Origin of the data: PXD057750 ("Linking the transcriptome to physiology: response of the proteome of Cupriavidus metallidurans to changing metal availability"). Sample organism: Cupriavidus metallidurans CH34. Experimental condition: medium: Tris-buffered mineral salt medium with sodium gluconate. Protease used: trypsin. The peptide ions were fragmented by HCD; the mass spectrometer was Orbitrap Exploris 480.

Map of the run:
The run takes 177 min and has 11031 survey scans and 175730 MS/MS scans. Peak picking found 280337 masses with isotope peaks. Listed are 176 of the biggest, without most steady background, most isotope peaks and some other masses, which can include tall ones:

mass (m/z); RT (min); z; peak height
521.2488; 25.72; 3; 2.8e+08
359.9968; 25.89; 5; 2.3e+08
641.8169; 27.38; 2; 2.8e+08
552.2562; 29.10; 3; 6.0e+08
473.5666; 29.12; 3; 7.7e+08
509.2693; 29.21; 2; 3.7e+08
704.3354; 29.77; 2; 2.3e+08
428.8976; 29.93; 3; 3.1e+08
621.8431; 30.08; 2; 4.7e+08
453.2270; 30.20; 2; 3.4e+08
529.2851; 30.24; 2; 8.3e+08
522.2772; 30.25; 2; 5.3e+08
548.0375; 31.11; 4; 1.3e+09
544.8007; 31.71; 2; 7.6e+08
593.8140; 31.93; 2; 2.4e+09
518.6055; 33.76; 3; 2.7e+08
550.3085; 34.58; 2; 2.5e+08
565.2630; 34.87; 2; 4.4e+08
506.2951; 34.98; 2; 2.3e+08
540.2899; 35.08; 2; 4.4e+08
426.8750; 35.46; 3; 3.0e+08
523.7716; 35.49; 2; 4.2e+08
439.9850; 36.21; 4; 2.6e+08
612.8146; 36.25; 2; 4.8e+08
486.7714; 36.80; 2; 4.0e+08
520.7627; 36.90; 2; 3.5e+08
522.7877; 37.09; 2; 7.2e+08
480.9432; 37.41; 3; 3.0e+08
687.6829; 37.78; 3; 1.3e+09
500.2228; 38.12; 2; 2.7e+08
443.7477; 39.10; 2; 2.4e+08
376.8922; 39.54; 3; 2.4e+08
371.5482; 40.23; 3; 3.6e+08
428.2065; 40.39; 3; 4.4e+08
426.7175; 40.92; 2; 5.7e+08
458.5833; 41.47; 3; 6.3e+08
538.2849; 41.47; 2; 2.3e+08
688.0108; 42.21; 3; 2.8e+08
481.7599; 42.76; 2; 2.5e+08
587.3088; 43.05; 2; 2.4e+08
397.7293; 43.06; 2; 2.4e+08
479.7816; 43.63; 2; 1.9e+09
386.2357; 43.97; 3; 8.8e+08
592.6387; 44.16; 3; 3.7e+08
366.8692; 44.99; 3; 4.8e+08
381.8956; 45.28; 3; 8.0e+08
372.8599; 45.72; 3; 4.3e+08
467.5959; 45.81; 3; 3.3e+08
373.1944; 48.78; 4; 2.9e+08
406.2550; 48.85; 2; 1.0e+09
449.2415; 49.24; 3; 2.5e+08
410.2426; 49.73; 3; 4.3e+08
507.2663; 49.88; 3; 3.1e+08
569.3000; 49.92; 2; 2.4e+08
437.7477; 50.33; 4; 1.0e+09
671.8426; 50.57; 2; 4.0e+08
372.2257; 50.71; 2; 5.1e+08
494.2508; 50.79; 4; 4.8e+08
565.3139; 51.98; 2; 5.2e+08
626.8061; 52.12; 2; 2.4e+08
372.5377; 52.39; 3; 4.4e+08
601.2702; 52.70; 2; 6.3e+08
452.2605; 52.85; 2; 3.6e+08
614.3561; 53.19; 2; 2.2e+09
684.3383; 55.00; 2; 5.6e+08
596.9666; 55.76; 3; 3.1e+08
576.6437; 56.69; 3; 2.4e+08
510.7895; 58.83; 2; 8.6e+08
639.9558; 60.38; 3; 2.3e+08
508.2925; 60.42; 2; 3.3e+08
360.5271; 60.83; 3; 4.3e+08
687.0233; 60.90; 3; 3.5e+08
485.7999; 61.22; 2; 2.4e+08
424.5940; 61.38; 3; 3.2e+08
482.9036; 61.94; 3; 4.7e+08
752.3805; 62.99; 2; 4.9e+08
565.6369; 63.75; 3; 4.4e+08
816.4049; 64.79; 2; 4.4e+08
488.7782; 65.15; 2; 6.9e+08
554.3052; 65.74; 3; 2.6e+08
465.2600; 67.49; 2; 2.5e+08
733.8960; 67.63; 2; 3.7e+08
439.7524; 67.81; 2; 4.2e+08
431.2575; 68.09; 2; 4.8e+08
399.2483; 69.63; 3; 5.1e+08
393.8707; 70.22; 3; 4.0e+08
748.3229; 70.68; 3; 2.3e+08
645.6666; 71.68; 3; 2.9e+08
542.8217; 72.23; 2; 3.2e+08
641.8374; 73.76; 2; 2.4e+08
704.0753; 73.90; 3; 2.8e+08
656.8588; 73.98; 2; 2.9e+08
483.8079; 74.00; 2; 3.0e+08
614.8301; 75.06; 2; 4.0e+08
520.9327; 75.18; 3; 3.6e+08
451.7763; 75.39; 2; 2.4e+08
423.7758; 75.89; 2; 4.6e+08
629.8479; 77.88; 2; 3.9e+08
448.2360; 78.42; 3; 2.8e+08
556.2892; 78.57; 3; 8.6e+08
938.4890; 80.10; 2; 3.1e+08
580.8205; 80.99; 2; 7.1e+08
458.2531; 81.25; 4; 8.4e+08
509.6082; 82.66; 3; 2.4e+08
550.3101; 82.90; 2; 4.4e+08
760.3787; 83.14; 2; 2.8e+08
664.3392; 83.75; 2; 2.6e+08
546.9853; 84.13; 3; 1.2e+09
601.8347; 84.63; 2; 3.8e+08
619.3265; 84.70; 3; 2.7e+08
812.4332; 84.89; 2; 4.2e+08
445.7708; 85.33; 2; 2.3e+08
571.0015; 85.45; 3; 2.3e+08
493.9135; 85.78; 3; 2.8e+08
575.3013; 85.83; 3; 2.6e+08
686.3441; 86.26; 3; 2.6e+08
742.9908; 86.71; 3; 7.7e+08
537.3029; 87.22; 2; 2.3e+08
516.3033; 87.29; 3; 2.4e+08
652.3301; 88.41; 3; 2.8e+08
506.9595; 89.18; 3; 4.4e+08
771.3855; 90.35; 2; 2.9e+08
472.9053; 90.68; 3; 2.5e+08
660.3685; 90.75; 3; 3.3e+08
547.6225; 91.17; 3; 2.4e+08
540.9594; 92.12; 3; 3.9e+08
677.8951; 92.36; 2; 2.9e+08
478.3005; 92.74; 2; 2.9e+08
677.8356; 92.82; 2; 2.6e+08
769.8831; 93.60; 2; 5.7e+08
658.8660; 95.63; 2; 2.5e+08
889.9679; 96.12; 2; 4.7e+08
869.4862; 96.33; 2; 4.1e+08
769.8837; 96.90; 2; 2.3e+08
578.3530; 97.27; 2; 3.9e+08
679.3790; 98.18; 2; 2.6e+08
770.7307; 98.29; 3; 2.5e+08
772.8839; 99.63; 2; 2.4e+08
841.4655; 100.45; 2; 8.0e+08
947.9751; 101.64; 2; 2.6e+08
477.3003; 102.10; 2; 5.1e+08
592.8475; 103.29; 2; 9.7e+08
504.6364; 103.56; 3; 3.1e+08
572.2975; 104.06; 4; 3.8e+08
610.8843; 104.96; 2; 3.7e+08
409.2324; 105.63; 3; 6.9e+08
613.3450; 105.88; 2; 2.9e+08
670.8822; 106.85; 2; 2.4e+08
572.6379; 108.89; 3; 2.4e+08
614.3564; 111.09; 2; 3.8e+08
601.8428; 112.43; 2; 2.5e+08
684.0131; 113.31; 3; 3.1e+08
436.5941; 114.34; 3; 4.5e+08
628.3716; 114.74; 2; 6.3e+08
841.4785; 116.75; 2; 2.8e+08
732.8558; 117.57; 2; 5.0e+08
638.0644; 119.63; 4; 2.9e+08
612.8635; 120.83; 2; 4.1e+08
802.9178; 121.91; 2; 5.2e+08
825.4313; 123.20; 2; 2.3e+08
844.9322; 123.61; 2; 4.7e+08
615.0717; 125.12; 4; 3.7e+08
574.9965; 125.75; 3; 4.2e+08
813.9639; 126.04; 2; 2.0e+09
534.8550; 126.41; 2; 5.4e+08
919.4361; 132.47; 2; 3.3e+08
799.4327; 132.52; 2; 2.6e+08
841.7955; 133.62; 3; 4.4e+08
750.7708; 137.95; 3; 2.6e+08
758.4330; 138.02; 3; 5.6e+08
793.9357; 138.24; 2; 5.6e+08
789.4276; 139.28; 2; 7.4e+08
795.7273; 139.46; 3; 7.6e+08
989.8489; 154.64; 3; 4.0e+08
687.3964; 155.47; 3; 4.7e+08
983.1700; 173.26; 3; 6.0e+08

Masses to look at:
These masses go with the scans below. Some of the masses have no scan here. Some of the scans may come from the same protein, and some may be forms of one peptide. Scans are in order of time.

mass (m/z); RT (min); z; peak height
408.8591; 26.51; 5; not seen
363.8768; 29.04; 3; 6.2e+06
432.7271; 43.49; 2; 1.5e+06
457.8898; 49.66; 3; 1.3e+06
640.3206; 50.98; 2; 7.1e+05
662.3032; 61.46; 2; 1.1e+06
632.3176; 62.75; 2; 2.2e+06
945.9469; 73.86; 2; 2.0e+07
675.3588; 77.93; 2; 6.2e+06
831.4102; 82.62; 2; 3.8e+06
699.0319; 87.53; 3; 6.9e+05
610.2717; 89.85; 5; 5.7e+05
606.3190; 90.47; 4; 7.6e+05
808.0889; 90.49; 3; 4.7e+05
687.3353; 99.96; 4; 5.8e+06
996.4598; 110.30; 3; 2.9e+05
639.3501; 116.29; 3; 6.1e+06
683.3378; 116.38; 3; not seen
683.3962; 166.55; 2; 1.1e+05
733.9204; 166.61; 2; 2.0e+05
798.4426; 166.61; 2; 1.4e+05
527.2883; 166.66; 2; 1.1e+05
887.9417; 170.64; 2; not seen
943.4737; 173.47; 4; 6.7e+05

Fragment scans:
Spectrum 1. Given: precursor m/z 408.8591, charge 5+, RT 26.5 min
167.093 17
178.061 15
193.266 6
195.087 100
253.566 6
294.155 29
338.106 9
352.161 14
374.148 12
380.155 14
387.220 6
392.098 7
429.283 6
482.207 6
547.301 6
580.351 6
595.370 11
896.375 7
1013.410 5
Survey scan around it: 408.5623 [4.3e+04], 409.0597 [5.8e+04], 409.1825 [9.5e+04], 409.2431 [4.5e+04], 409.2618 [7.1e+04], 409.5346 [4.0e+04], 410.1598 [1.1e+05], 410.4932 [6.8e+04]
What it could be: not identified

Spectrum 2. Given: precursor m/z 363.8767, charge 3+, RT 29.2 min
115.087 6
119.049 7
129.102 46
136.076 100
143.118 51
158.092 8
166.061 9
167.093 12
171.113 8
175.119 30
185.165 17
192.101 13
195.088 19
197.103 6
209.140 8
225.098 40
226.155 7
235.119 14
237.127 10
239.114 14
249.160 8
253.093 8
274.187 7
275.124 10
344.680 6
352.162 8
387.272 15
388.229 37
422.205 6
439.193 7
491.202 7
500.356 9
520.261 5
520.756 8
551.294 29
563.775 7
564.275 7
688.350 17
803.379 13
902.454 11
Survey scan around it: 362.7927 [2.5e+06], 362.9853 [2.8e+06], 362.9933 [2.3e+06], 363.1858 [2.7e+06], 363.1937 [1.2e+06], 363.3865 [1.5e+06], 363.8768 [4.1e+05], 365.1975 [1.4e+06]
What it could be:
* HHSEVILVR - fairly high
Protein: Histidine utilization repressor (hutC, Q1LD65)
Peaks accounted for: y(1)-NH3 at 158.092; y(1) at 175.119; y(2) at 274.187; b(2) at 275.124; y(3) at 387.272; b(4) at 491.202; y(4) at 500.356
Likely interfering peptide: AVIYTHSHVDHYGGVR/5 at m/z 362.99, with b(2) at 171.113; y(4) at 388.229; y(5) at 551.294; y(6) at 688.350; y(7) at 803.379

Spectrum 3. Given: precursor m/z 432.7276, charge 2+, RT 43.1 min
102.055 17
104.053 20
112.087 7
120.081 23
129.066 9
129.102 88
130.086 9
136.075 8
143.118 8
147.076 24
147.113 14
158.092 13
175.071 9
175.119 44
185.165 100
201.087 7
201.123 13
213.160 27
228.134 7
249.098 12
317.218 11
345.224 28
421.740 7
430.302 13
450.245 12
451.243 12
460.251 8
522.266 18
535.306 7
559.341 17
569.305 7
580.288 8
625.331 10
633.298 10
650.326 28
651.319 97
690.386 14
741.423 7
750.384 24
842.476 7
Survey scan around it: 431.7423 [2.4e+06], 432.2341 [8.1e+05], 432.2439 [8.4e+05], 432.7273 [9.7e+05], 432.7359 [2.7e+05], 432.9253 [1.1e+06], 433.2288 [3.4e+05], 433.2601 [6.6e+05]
What it could be:
* SSMEIGIK - high
Protein: Thioesterase superfamily (Rmet_4748, Q1LE16)
Peaks accounted for: imm(E) at 102.055; imm(M) at 104.053; y(1)-H2O at 129.102; y(1)-NH3 at 130.086; a(2) at 147.076; y(1) at 147.113; b(2) at 175.071; y(3) at 317.218; y(4) at 430.302; y(5) at 559.341; y(6) at 690.386

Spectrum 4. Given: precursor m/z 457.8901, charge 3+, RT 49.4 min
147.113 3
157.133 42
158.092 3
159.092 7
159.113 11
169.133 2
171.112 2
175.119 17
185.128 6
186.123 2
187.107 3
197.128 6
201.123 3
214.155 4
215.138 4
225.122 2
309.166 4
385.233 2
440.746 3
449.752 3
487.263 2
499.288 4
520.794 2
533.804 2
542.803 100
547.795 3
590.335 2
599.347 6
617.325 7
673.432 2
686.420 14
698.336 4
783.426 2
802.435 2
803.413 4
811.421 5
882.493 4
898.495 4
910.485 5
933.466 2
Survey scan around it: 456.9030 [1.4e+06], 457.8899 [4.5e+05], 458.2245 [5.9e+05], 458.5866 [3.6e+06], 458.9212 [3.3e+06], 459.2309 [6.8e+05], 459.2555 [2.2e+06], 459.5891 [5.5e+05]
What it could be:
* (-17.03)-QIDTGAWPAHHR - fairly high
Protein: Histidine utilization repressor (hutC, Q1LD65)
Peaks accounted for: y(1)-NH3 at 158.092; imm(W) at 159.092; y(1) at 175.119; a(2) at 197.128; b(2) at 225.122; y(5)++ at 309.166; y(5) at 617.325; y(6) at 803.413

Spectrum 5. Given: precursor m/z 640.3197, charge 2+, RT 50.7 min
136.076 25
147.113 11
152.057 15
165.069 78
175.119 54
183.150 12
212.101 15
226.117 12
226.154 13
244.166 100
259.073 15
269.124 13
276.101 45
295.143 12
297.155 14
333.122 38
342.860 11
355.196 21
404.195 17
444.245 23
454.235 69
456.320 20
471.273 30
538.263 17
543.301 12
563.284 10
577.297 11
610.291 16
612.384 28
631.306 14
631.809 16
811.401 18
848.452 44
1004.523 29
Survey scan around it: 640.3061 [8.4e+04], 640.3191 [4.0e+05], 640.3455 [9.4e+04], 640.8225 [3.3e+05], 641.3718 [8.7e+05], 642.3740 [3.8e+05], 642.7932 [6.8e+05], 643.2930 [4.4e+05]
What it could be:
* M(+15.99)QGVGTFVAEPK - high
Protein: Histidine utilization repressor (hutC, Q1LD65)
Peaks accounted for: y(1) at 147.113; b(2)-CH4SO at 212.101; y(2)-H2O at 226.154; y(2) at 244.166; b(2)-NH3 at 259.073; b(3)-CH4SO at 269.124; b(2) at 276.101; b(3) at 333.122; y(3)-H2O at 355.196; y(4) at 444.245; p-H2O++ at 631.306; p-NH3++ at 631.809; y(8) at 848.452

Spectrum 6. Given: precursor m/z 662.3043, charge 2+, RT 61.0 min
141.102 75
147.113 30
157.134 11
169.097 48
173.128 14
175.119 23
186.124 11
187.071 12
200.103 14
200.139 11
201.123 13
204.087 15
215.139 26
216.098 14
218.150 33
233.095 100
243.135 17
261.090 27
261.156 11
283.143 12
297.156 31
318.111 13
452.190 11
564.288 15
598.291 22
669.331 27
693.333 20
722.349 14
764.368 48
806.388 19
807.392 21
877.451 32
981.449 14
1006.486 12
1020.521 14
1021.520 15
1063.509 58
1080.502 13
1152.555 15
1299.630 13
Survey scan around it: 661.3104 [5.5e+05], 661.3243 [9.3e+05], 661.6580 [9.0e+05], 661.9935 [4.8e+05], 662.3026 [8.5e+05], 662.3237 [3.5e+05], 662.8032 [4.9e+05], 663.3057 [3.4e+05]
What it could be: no reliable match

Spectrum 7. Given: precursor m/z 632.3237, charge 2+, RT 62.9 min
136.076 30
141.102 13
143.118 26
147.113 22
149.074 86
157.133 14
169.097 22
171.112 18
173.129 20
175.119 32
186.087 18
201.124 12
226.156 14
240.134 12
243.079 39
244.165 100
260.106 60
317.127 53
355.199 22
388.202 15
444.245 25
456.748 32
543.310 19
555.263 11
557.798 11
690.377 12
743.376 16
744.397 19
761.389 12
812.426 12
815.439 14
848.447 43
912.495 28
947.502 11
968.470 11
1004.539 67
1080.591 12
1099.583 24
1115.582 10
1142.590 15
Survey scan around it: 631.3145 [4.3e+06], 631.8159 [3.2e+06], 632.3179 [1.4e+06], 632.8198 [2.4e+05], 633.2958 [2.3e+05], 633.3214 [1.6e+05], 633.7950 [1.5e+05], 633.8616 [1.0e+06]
Relative to scan 5, the neutral mass is about 15.99 Da lighter. Shared peaks include scan 5's y(1), y(2), y(4) and y(8). Moved by the same mass: scan 5's b(2) to 260.106, b(3) to 317.127.
What it could be:
* MQGVGTFVAEPK - high
Protein: Histidine utilization repressor (hutC, Q1LD65)
Peaks accounted for: VA-CO internal at 143.118; y(1) at 147.113; VA internal at 171.112; QG internal at 186.087; y(2)-H2O at 226.156; b(2)-NH3 at 243.079; y(2) at 244.165; b(2) at 260.106; b(3) at 317.127; y(3)-H2O at 355.199; y(4) at 444.245; y(5) at 543.310; y(11)-H2O++ at 557.798; y(6) at 690.377; y(8) at 848.447; y(10) at 1004.539; y(11)-NH3 at 1115.582

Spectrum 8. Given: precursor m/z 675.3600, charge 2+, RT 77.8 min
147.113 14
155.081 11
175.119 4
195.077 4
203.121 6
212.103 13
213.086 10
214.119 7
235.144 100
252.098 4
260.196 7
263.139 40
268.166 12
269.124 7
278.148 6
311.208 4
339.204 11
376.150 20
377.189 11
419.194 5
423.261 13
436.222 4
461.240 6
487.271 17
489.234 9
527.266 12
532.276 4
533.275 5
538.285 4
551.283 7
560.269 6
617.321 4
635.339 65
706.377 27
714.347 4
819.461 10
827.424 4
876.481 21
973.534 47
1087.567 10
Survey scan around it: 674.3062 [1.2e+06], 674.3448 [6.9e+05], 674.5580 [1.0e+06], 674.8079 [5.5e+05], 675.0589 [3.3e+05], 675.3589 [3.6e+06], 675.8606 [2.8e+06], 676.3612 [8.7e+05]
What it could be:
* YVNPGLAPDYLK - high
Protein: Histidine utilization repressor (hutC, Q1LD65)
Peaks accounted for: y(1) at 147.113; PG internal at 155.081; NP internal at 212.103; PD internal at 213.086; VN internal at 214.119; a(2) at 235.144; y(2) at 260.196; b(2) at 263.139; PGL internal at 268.166; NPG internal at 269.124; PGLA internal at 339.204; PDY internal at 376.150; y(3) at 423.261; y(9)++ at 487.271; PDYL internal at 489.234; y(4) at 538.285; PGLAPD internal at 551.283; y(5) at 635.339; y(6) at 706.377; y(7) at 819.461; y(8) at 876.481; y(9) at 973.534

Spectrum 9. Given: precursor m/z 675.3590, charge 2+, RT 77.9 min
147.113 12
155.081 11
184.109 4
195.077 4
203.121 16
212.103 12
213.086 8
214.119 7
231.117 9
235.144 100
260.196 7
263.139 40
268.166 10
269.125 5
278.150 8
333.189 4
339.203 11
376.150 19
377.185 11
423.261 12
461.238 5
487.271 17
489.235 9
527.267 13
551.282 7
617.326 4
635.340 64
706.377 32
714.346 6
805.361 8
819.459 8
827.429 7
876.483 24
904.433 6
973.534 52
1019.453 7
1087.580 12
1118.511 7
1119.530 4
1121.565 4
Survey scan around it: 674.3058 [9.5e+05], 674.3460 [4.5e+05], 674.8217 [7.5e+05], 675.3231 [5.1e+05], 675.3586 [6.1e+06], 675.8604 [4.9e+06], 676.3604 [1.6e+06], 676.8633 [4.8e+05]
The same precursor as scan 8 and at about the same time. Shared peaks include scan 8's y(2), y(3), y(5), y(6), y(7), y(8), y(9) and y(9)++.
What it could be:
* YVNPGLAPDYLK - high
Protein: Histidine utilization repressor (hutC, Q1LD65)
Peaks accounted for: y(1) at 147.113; PG internal at 155.081; NP-CO internal at 184.109; NP internal at 212.103; PD internal at 213.086; VN internal at 214.119; a(2) at 235.144; y(2) at 260.196; b(2) at 263.139; PGL internal at 268.166; NPG internal at 269.125; PGLA internal at 339.203; PDY internal at 376.150; b(3) at 377.185; y(3) at 423.261; y(9)++ at 487.271; PDYL internal at 489.235; PGLAPD internal at 551.282; y(5)-H2O at 617.326; y(5) at 635.340; y(6) at 706.377; y(7) at 819.459; y(8) at 876.483; y(9) at 973.534; y(10) at 1087.580
Likely interfering peptide: MVVDVGNWDASR/2 at m/z 674.82, with b(2) at 231.117; y(3) at 333.189; y(7) at 805.361; y(8) at 904.433; y(9) at 1019.453

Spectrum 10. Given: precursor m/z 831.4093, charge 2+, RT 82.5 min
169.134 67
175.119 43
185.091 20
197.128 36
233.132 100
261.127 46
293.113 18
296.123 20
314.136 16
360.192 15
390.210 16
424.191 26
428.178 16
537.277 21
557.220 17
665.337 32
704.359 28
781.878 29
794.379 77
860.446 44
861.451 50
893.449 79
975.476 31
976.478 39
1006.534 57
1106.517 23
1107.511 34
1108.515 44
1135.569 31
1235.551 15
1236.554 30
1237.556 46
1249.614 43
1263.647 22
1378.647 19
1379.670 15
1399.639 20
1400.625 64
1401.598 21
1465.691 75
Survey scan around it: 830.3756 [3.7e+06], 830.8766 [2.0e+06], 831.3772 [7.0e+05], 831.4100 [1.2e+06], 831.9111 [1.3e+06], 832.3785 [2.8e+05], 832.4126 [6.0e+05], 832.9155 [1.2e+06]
What it could be:
* VPSENELVEQFGASR - high
Protein: Histidine utilization repressor (hutC, Q1LD65)
Peaks accounted for: a(2) at 169.134; y(1) at 175.119; PS internal at 185.091; b(2) at 197.128; PSE-H2O internal at 296.123; PSE internal at 314.136; y(4) at 390.210; PSEN internal at 428.178; y(5) at 537.277; PSENE internal at 557.220; y(6) at 665.337; y(14)++ at 781.878; y(7) at 794.379; y(8) at 893.449; y(9) at 1006.534; b(10)-NH3 at 1108.515; y(10) at 1135.569; y(11) at 1249.614; y(12) at 1378.647; y(13) at 1465.691
Likely interfering peptide: M(+15.99)LYEMDGVSEELAR/2 at m/z 829.87, with b(2) at 261.127; b(3) at 424.191; y(6) at 704.359; y(8) at 860.446; y(9) at 975.476; y(10) at 1106.517; y(11) at 1235.551

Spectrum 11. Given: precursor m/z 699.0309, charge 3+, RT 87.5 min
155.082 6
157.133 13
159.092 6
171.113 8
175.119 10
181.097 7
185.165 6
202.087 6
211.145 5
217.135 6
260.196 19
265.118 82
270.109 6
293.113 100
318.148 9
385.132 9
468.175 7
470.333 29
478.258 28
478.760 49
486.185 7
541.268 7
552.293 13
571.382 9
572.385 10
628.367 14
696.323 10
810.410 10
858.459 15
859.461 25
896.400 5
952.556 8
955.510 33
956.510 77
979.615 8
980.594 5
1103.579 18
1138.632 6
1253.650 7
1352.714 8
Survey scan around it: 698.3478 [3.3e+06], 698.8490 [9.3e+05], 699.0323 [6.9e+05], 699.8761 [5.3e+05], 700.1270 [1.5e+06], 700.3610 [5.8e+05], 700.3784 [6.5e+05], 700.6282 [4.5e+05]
What it could be:
* LAN(+0.98)GTWVVDGEPVRPQDIK - medium
Protein: Intracellular poly(3-hydroxybutyrate) depolymerase (phaZ1, Q1LPM3), if the peptide is right
Peaks accounted for: a(2) at 157.133; imm(W) at 159.092; y(2) at 260.196; y(8) at 952.556; y(11) at 1253.650; y(12) at 1352.714

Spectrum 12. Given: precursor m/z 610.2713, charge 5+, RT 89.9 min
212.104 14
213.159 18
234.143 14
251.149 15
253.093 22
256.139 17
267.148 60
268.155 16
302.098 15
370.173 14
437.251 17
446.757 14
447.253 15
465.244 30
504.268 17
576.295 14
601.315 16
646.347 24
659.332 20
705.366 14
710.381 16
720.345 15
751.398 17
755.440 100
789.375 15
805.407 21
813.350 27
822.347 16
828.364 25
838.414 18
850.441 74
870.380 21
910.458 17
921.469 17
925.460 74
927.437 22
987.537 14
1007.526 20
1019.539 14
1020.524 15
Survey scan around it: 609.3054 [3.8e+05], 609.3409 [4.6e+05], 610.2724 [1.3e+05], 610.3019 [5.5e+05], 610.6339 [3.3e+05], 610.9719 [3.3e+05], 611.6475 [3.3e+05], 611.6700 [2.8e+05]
What it could be: none found

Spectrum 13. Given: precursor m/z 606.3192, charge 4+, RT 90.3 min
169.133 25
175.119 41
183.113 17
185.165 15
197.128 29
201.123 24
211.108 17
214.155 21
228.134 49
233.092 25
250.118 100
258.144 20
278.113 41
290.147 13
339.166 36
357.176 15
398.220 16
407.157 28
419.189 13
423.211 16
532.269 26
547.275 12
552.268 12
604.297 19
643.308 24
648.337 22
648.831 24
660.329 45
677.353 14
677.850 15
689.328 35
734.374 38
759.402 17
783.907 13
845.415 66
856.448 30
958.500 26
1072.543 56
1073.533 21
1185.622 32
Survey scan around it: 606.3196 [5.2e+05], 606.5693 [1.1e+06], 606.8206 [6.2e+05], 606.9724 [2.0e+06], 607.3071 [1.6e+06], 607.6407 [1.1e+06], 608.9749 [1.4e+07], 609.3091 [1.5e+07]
What it could be:
* IFHSIIVHYQDNVPVQIEDR - high
Protein: Histidine utilization repressor (hutC, Q1LD65)
Peaks accounted for: y(1) at 175.119; y(2) at 290.147; b(3) at 398.220; YQD internal at 407.157; y(3) at 419.189; y(4) at 532.269; y(5)-NH3 at 643.308; y(5) at 660.329; b(11)++ at 677.353; b(11)++ isotope at 677.850; b(12)++ at 734.374; y(6) at 759.402; b(13)++ at 783.907; y(7) at 856.448; y(18)-H2O++ at 1072.543

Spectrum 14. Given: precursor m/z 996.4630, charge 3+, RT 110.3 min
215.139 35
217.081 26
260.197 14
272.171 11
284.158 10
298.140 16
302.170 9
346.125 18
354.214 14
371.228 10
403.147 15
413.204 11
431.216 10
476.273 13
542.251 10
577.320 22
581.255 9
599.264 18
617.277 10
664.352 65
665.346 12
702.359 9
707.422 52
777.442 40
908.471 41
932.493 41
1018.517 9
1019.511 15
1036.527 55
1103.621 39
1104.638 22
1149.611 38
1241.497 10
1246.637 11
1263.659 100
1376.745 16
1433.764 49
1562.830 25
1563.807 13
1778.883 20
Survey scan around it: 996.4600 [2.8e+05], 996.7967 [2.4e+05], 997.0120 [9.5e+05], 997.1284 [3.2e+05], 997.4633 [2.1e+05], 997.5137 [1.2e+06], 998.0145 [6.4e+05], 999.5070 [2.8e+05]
What it could be:
* HTNSC(+57.02)YFTMVAVDDN(+0.98)GAPAEVPPLQPR - low
* HTNSC(+57.02)YFTMVAVDDNGAPAEVPPLQPR with an M+1 precursor - very low
The 1 Da shift has two readings: isotope or deamidation.
Protein: Thioesterase superfamily (Rmet_4748, Q1LE16), if the peptide is right
Peaks accounted for, taking the likeliest candidate: y(2) at 272.171; y(6)++ at 354.214; y(13)-NH3++ at 665.346; y(6) at 707.422; y(10) at 1103.621; b(10) at 1241.497

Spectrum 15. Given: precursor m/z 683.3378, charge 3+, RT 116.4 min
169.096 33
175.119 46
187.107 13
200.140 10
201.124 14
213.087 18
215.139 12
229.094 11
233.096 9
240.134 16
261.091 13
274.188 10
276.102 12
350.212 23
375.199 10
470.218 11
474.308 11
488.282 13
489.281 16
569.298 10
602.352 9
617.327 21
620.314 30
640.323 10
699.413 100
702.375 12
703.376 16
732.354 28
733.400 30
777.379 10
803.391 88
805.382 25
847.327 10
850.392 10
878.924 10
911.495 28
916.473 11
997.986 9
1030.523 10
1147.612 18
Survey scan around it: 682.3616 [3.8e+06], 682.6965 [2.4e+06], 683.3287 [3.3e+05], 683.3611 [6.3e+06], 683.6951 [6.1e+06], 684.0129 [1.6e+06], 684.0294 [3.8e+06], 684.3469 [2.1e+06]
What it could be:
* M(+15.99)QSSLLEVNNIADEIAER - high
Protein: Histidine utilization repressor (hutC, Q1LD65)
Peaks accounted for: y(1) at 175.119; b(2) at 276.102; y(3) at 375.199; y(4) at 488.282; y(5) at 617.327; y(6) at 732.354; a(7) at 777.379; y(7) at 803.391; b(7) at 805.382; y(8) at 916.473; y(9) at 1030.523

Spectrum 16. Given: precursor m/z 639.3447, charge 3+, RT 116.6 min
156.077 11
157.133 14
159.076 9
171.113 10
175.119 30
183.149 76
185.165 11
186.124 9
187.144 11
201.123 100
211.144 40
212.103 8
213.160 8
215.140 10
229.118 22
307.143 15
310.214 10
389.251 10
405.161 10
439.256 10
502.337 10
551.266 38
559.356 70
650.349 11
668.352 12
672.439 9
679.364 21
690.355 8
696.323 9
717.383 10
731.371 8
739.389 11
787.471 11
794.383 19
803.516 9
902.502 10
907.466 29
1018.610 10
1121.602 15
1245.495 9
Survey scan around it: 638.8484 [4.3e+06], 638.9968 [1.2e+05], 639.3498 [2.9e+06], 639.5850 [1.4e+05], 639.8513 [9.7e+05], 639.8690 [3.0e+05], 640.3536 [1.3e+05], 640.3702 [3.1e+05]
What it could be:
* DIPIVEQTILDKPFC(+57.02)K - high
Protein: Intracellular poly(3-hydroxybutyrate) depolymerase (phaZ1, Q1LPM3)
Peaks accounted for: a(2) at 201.123; b(2) at 229.118; y(2) at 307.143; PIV internal at 310.214; PFC(+57.02) internal at 405.161; b(4) at 439.256; y(4) at 551.266; y(5) at 679.364; y(12)++ at 739.389; y(6) at 794.383; y(7) at 907.466; y(9) at 1121.602

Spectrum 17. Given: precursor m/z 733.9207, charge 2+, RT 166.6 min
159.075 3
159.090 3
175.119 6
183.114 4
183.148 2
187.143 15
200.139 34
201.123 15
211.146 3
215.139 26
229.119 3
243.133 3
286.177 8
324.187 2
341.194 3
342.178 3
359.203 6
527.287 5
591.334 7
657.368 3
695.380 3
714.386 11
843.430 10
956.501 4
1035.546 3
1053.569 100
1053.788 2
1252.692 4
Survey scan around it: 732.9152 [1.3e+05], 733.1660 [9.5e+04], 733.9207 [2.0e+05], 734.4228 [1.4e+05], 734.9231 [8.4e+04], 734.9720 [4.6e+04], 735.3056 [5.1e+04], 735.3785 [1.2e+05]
What it could be:
* TLAKPLEGAVQPSR - high
Protein: Protein-L-isoaspartate O-methyltransferase (pcm, Q1LJU4)
Peaks accounted for: y(1) at 175.119; PL-CO internal at 183.148; a(2) at 187.143; AK internal at 200.139; PL internal at 211.146; b(2) at 215.139; LE internal at 243.133; b(3) at 286.177; y(3)-H2O at 341.194; y(3)-NH3 at 342.178; y(3) at 359.203; y(10)++ at 527.287; y(11)++ at 591.334; y(6) at 657.368; y(7) at 714.386; y(8) at 843.430; y(10)-H2O at 1035.546; y(10) at 1053.569; y(12) at 1252.692

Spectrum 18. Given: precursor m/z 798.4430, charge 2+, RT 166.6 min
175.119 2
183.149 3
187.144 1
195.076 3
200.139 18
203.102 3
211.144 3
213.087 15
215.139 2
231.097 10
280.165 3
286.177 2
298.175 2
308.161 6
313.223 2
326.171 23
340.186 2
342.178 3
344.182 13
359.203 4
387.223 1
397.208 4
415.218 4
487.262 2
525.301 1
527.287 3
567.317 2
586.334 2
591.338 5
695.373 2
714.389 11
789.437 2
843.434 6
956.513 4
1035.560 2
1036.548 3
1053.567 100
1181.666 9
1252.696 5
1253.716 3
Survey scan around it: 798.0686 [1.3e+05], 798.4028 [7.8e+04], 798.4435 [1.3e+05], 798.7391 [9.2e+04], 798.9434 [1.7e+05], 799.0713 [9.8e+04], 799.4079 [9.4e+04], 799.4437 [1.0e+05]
Compared with scan 17, this peptide measures about 129.04 Da heavier. The peaks in common include scan 17's y(1), y(3), y(7), y(8), y(10), y(10)++, y(11)++ and y(12). Shifted by that mass: that scan's b(2) to 344.182 (b(3) here), b(3) to 415.218 (b(4) here).
What it could be:
* ETLAKPLEGAVQPSR - high
Protein: Protein-L-isoaspartate O-methyltransferase (pcm, Q1LJU4)
Peaks accounted for: y(1) at 175.119; PL-CO internal at 183.149; TL-CO internal at 187.144; AK internal at 200.139; a(2) at 203.102; PL internal at 211.144; b(2)-H2O at 213.087; TL internal at 215.139; b(2) at 231.097; TLA internal at 286.177; LAK internal at 313.223; b(3)-H2O at 326.171; PLE internal at 340.186; y(3)-NH3 at 342.178; b(3) at 344.182; y(3) at 359.203; a(4) at 387.223; b(4)-H2O at 397.208; b(4) at 415.218; y(4) at 487.262; b(5)-H2O at 525.301; y(10)++ at 527.287; PLEGAV internal at 567.317; y(5) at 586.334; y(11)++ at 591.338; y(7) at 714.389; p-H2O++ at 789.437; y(8) at 843.434; y(9) at 956.513; y(10)-H2O at 1035.560; y(10)-NH3 at 1036.548; y(10) at 1053.567; y(11) at 1181.666; y(12) at 1252.696

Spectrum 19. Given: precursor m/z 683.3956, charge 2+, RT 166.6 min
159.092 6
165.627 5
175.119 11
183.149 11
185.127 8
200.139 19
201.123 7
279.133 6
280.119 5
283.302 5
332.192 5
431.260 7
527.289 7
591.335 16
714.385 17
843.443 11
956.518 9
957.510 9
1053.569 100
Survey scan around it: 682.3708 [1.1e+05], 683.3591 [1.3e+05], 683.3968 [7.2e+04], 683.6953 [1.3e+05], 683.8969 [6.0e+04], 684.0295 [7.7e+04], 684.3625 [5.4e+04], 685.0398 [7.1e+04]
Against scan 17, the neutral mass is about 101.05 Da lighter. The peaks in common include scan 17's y(1), y(7), y(8), y(10), y(10)++ and y(11)++. Moved by the same mass: scan 17's b(3) to 185.127 (b(2) here).
What it could be:
* LAKPLEGAVQPSR - high
Protein: Protein-L-isoaspartate O-methyltransferase (pcm, Q1LJU4)
Peaks accounted for: y(1) at 175.119; b(2) at 185.127; AK internal at 200.139; b(9)-H2O++ at 431.260; y(10)++ at 527.289; y(11)++ at 591.335; y(7) at 714.385; y(8) at 843.443; y(9) at 956.518; y(10) at 1053.569

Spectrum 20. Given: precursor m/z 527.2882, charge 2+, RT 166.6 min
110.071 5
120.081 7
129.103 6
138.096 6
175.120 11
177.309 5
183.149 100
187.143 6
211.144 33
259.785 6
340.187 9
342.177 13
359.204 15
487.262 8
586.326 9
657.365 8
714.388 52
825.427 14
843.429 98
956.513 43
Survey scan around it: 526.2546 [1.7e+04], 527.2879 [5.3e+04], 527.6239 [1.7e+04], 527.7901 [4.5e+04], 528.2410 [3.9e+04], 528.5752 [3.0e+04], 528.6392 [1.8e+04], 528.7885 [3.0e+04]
Relative to scan 19, the neutral mass is about 312.21 Da lighter. The peaks in common include that scan's y(1), y(7), y(8) and y(9).
What it could be:
* PLEGAVQPSR - high
Protein: Protein-L-isoaspartate O-methyltransferase (pcm, Q1LJU4)
Peaks accounted for: y(1) at 175.120; a(2) at 183.149; b(2) at 211.144; b(3) at 340.187; y(3)-NH3 at 342.177; y(3) at 359.204; y(4) at 487.262; y(5) at 586.326; y(6) at 657.365; y(7) at 714.388; y(8)-H2O at 825.427; y(8) at 843.429; y(9) at 956.513

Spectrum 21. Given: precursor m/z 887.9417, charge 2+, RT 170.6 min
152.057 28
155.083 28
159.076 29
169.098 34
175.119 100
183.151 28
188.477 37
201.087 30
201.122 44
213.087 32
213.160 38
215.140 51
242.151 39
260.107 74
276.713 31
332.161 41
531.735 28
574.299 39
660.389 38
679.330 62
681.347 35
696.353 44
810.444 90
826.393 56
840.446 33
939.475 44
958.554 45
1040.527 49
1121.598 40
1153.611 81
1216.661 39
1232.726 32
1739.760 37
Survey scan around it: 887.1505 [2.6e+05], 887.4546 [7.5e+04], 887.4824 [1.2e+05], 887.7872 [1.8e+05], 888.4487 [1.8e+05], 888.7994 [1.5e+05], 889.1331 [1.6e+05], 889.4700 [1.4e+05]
What it could be: not identified

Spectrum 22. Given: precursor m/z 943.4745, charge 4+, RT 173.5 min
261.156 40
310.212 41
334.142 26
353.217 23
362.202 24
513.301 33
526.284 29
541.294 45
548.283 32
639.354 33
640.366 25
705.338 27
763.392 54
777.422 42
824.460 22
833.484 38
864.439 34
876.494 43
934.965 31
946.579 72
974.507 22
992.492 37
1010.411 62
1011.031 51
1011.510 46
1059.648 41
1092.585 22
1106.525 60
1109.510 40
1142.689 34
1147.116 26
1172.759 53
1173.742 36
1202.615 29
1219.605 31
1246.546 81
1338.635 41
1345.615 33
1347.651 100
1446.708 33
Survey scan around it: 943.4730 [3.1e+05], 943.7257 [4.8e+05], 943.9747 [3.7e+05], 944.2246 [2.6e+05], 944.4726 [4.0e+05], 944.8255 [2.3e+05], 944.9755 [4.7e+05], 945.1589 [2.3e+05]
What it could be:
* QDFSVDTPNAYLQSLAPLTAGEHIVEAVVATADEAK - low
Protein: Histidine utilization repressor (hutC, Q1LD65), if the peptide is right
Peaks accounted for: y(7) at 705.338; y(10) at 974.507; y(20)++ at 1011.031; y(12) at 1202.615; b(23)-H2O++ at 1219.605

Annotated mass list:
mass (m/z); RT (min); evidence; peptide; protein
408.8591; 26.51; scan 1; unassigned; -
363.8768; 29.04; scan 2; HHSEVILVR; hutC
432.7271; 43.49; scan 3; SSMEIGIK; Thioesterase superfamily (Q1LE16)
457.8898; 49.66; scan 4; (-17.03)-QIDTGAWPAHHR; hutC
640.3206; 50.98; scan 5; M(+15.99)QGVGTFVAEPK; hutC
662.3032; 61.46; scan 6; unassigned; -
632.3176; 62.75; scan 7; MQGVGTFVAEPK; hutC
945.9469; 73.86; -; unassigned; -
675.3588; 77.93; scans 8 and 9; YVNPGLAPDYLK; hutC
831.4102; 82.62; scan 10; VPSENELVEQFGASR; hutC
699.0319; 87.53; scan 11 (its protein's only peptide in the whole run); LAN(+0.98)GTWVVDGEPVRPQDIK (uncertain); phaZ1, if the peptide is right (rests on one peptide)
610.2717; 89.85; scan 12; unassigned; -
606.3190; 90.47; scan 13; IFHSIIVHYQDNVPVQIEDR; hutC
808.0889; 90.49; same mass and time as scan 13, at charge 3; IFHSIIVHYQDNVPVQIEDR; hutC
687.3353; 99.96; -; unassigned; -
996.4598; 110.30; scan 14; HTNSC(+57.02)YFTMVAVDDN(+0.98)GAPAEVPPLQPR (only a guess); Thioesterase superfamily (Q1LE16), if the peptide is right
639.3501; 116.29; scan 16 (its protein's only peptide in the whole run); DIPIVEQTILDKPFC(+57.02)K; phaZ1 (rests on one peptide)
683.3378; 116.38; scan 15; M(+15.99)QSSLLEVNNIADEIAER; hutC
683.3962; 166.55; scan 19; LAKPLEGAVQPSR; pcm
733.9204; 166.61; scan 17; TLAKPLEGAVQPSR; pcm
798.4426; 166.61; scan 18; ETLAKPLEGAVQPSR; pcm
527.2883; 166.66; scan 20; PLEGAVQPSR; pcm
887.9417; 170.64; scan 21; unassigned; -
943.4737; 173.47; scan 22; QDFSVDTPNAYLQSLAPLTAGEHIVEAVVATADEAK (uncertain); hutC, if the peptide is right

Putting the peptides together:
- Scans 2, 4, 5, 7, 8, 9, 10, 13 and 15: 7 peptides of Histidine utilization repressor (hutC, Q1LD65). These scans cover residues 32-58, 77-106, 110-118 and 138-169 of its 251 residues. Scan 22 may belong here too.
- Scans 17, 18, 19 and 20: 4 peptides of Protein-L-isoaspartate O-methyltransferase (pcm, Q1LJU4). These scans cover residues 200-214 of its 217 residues.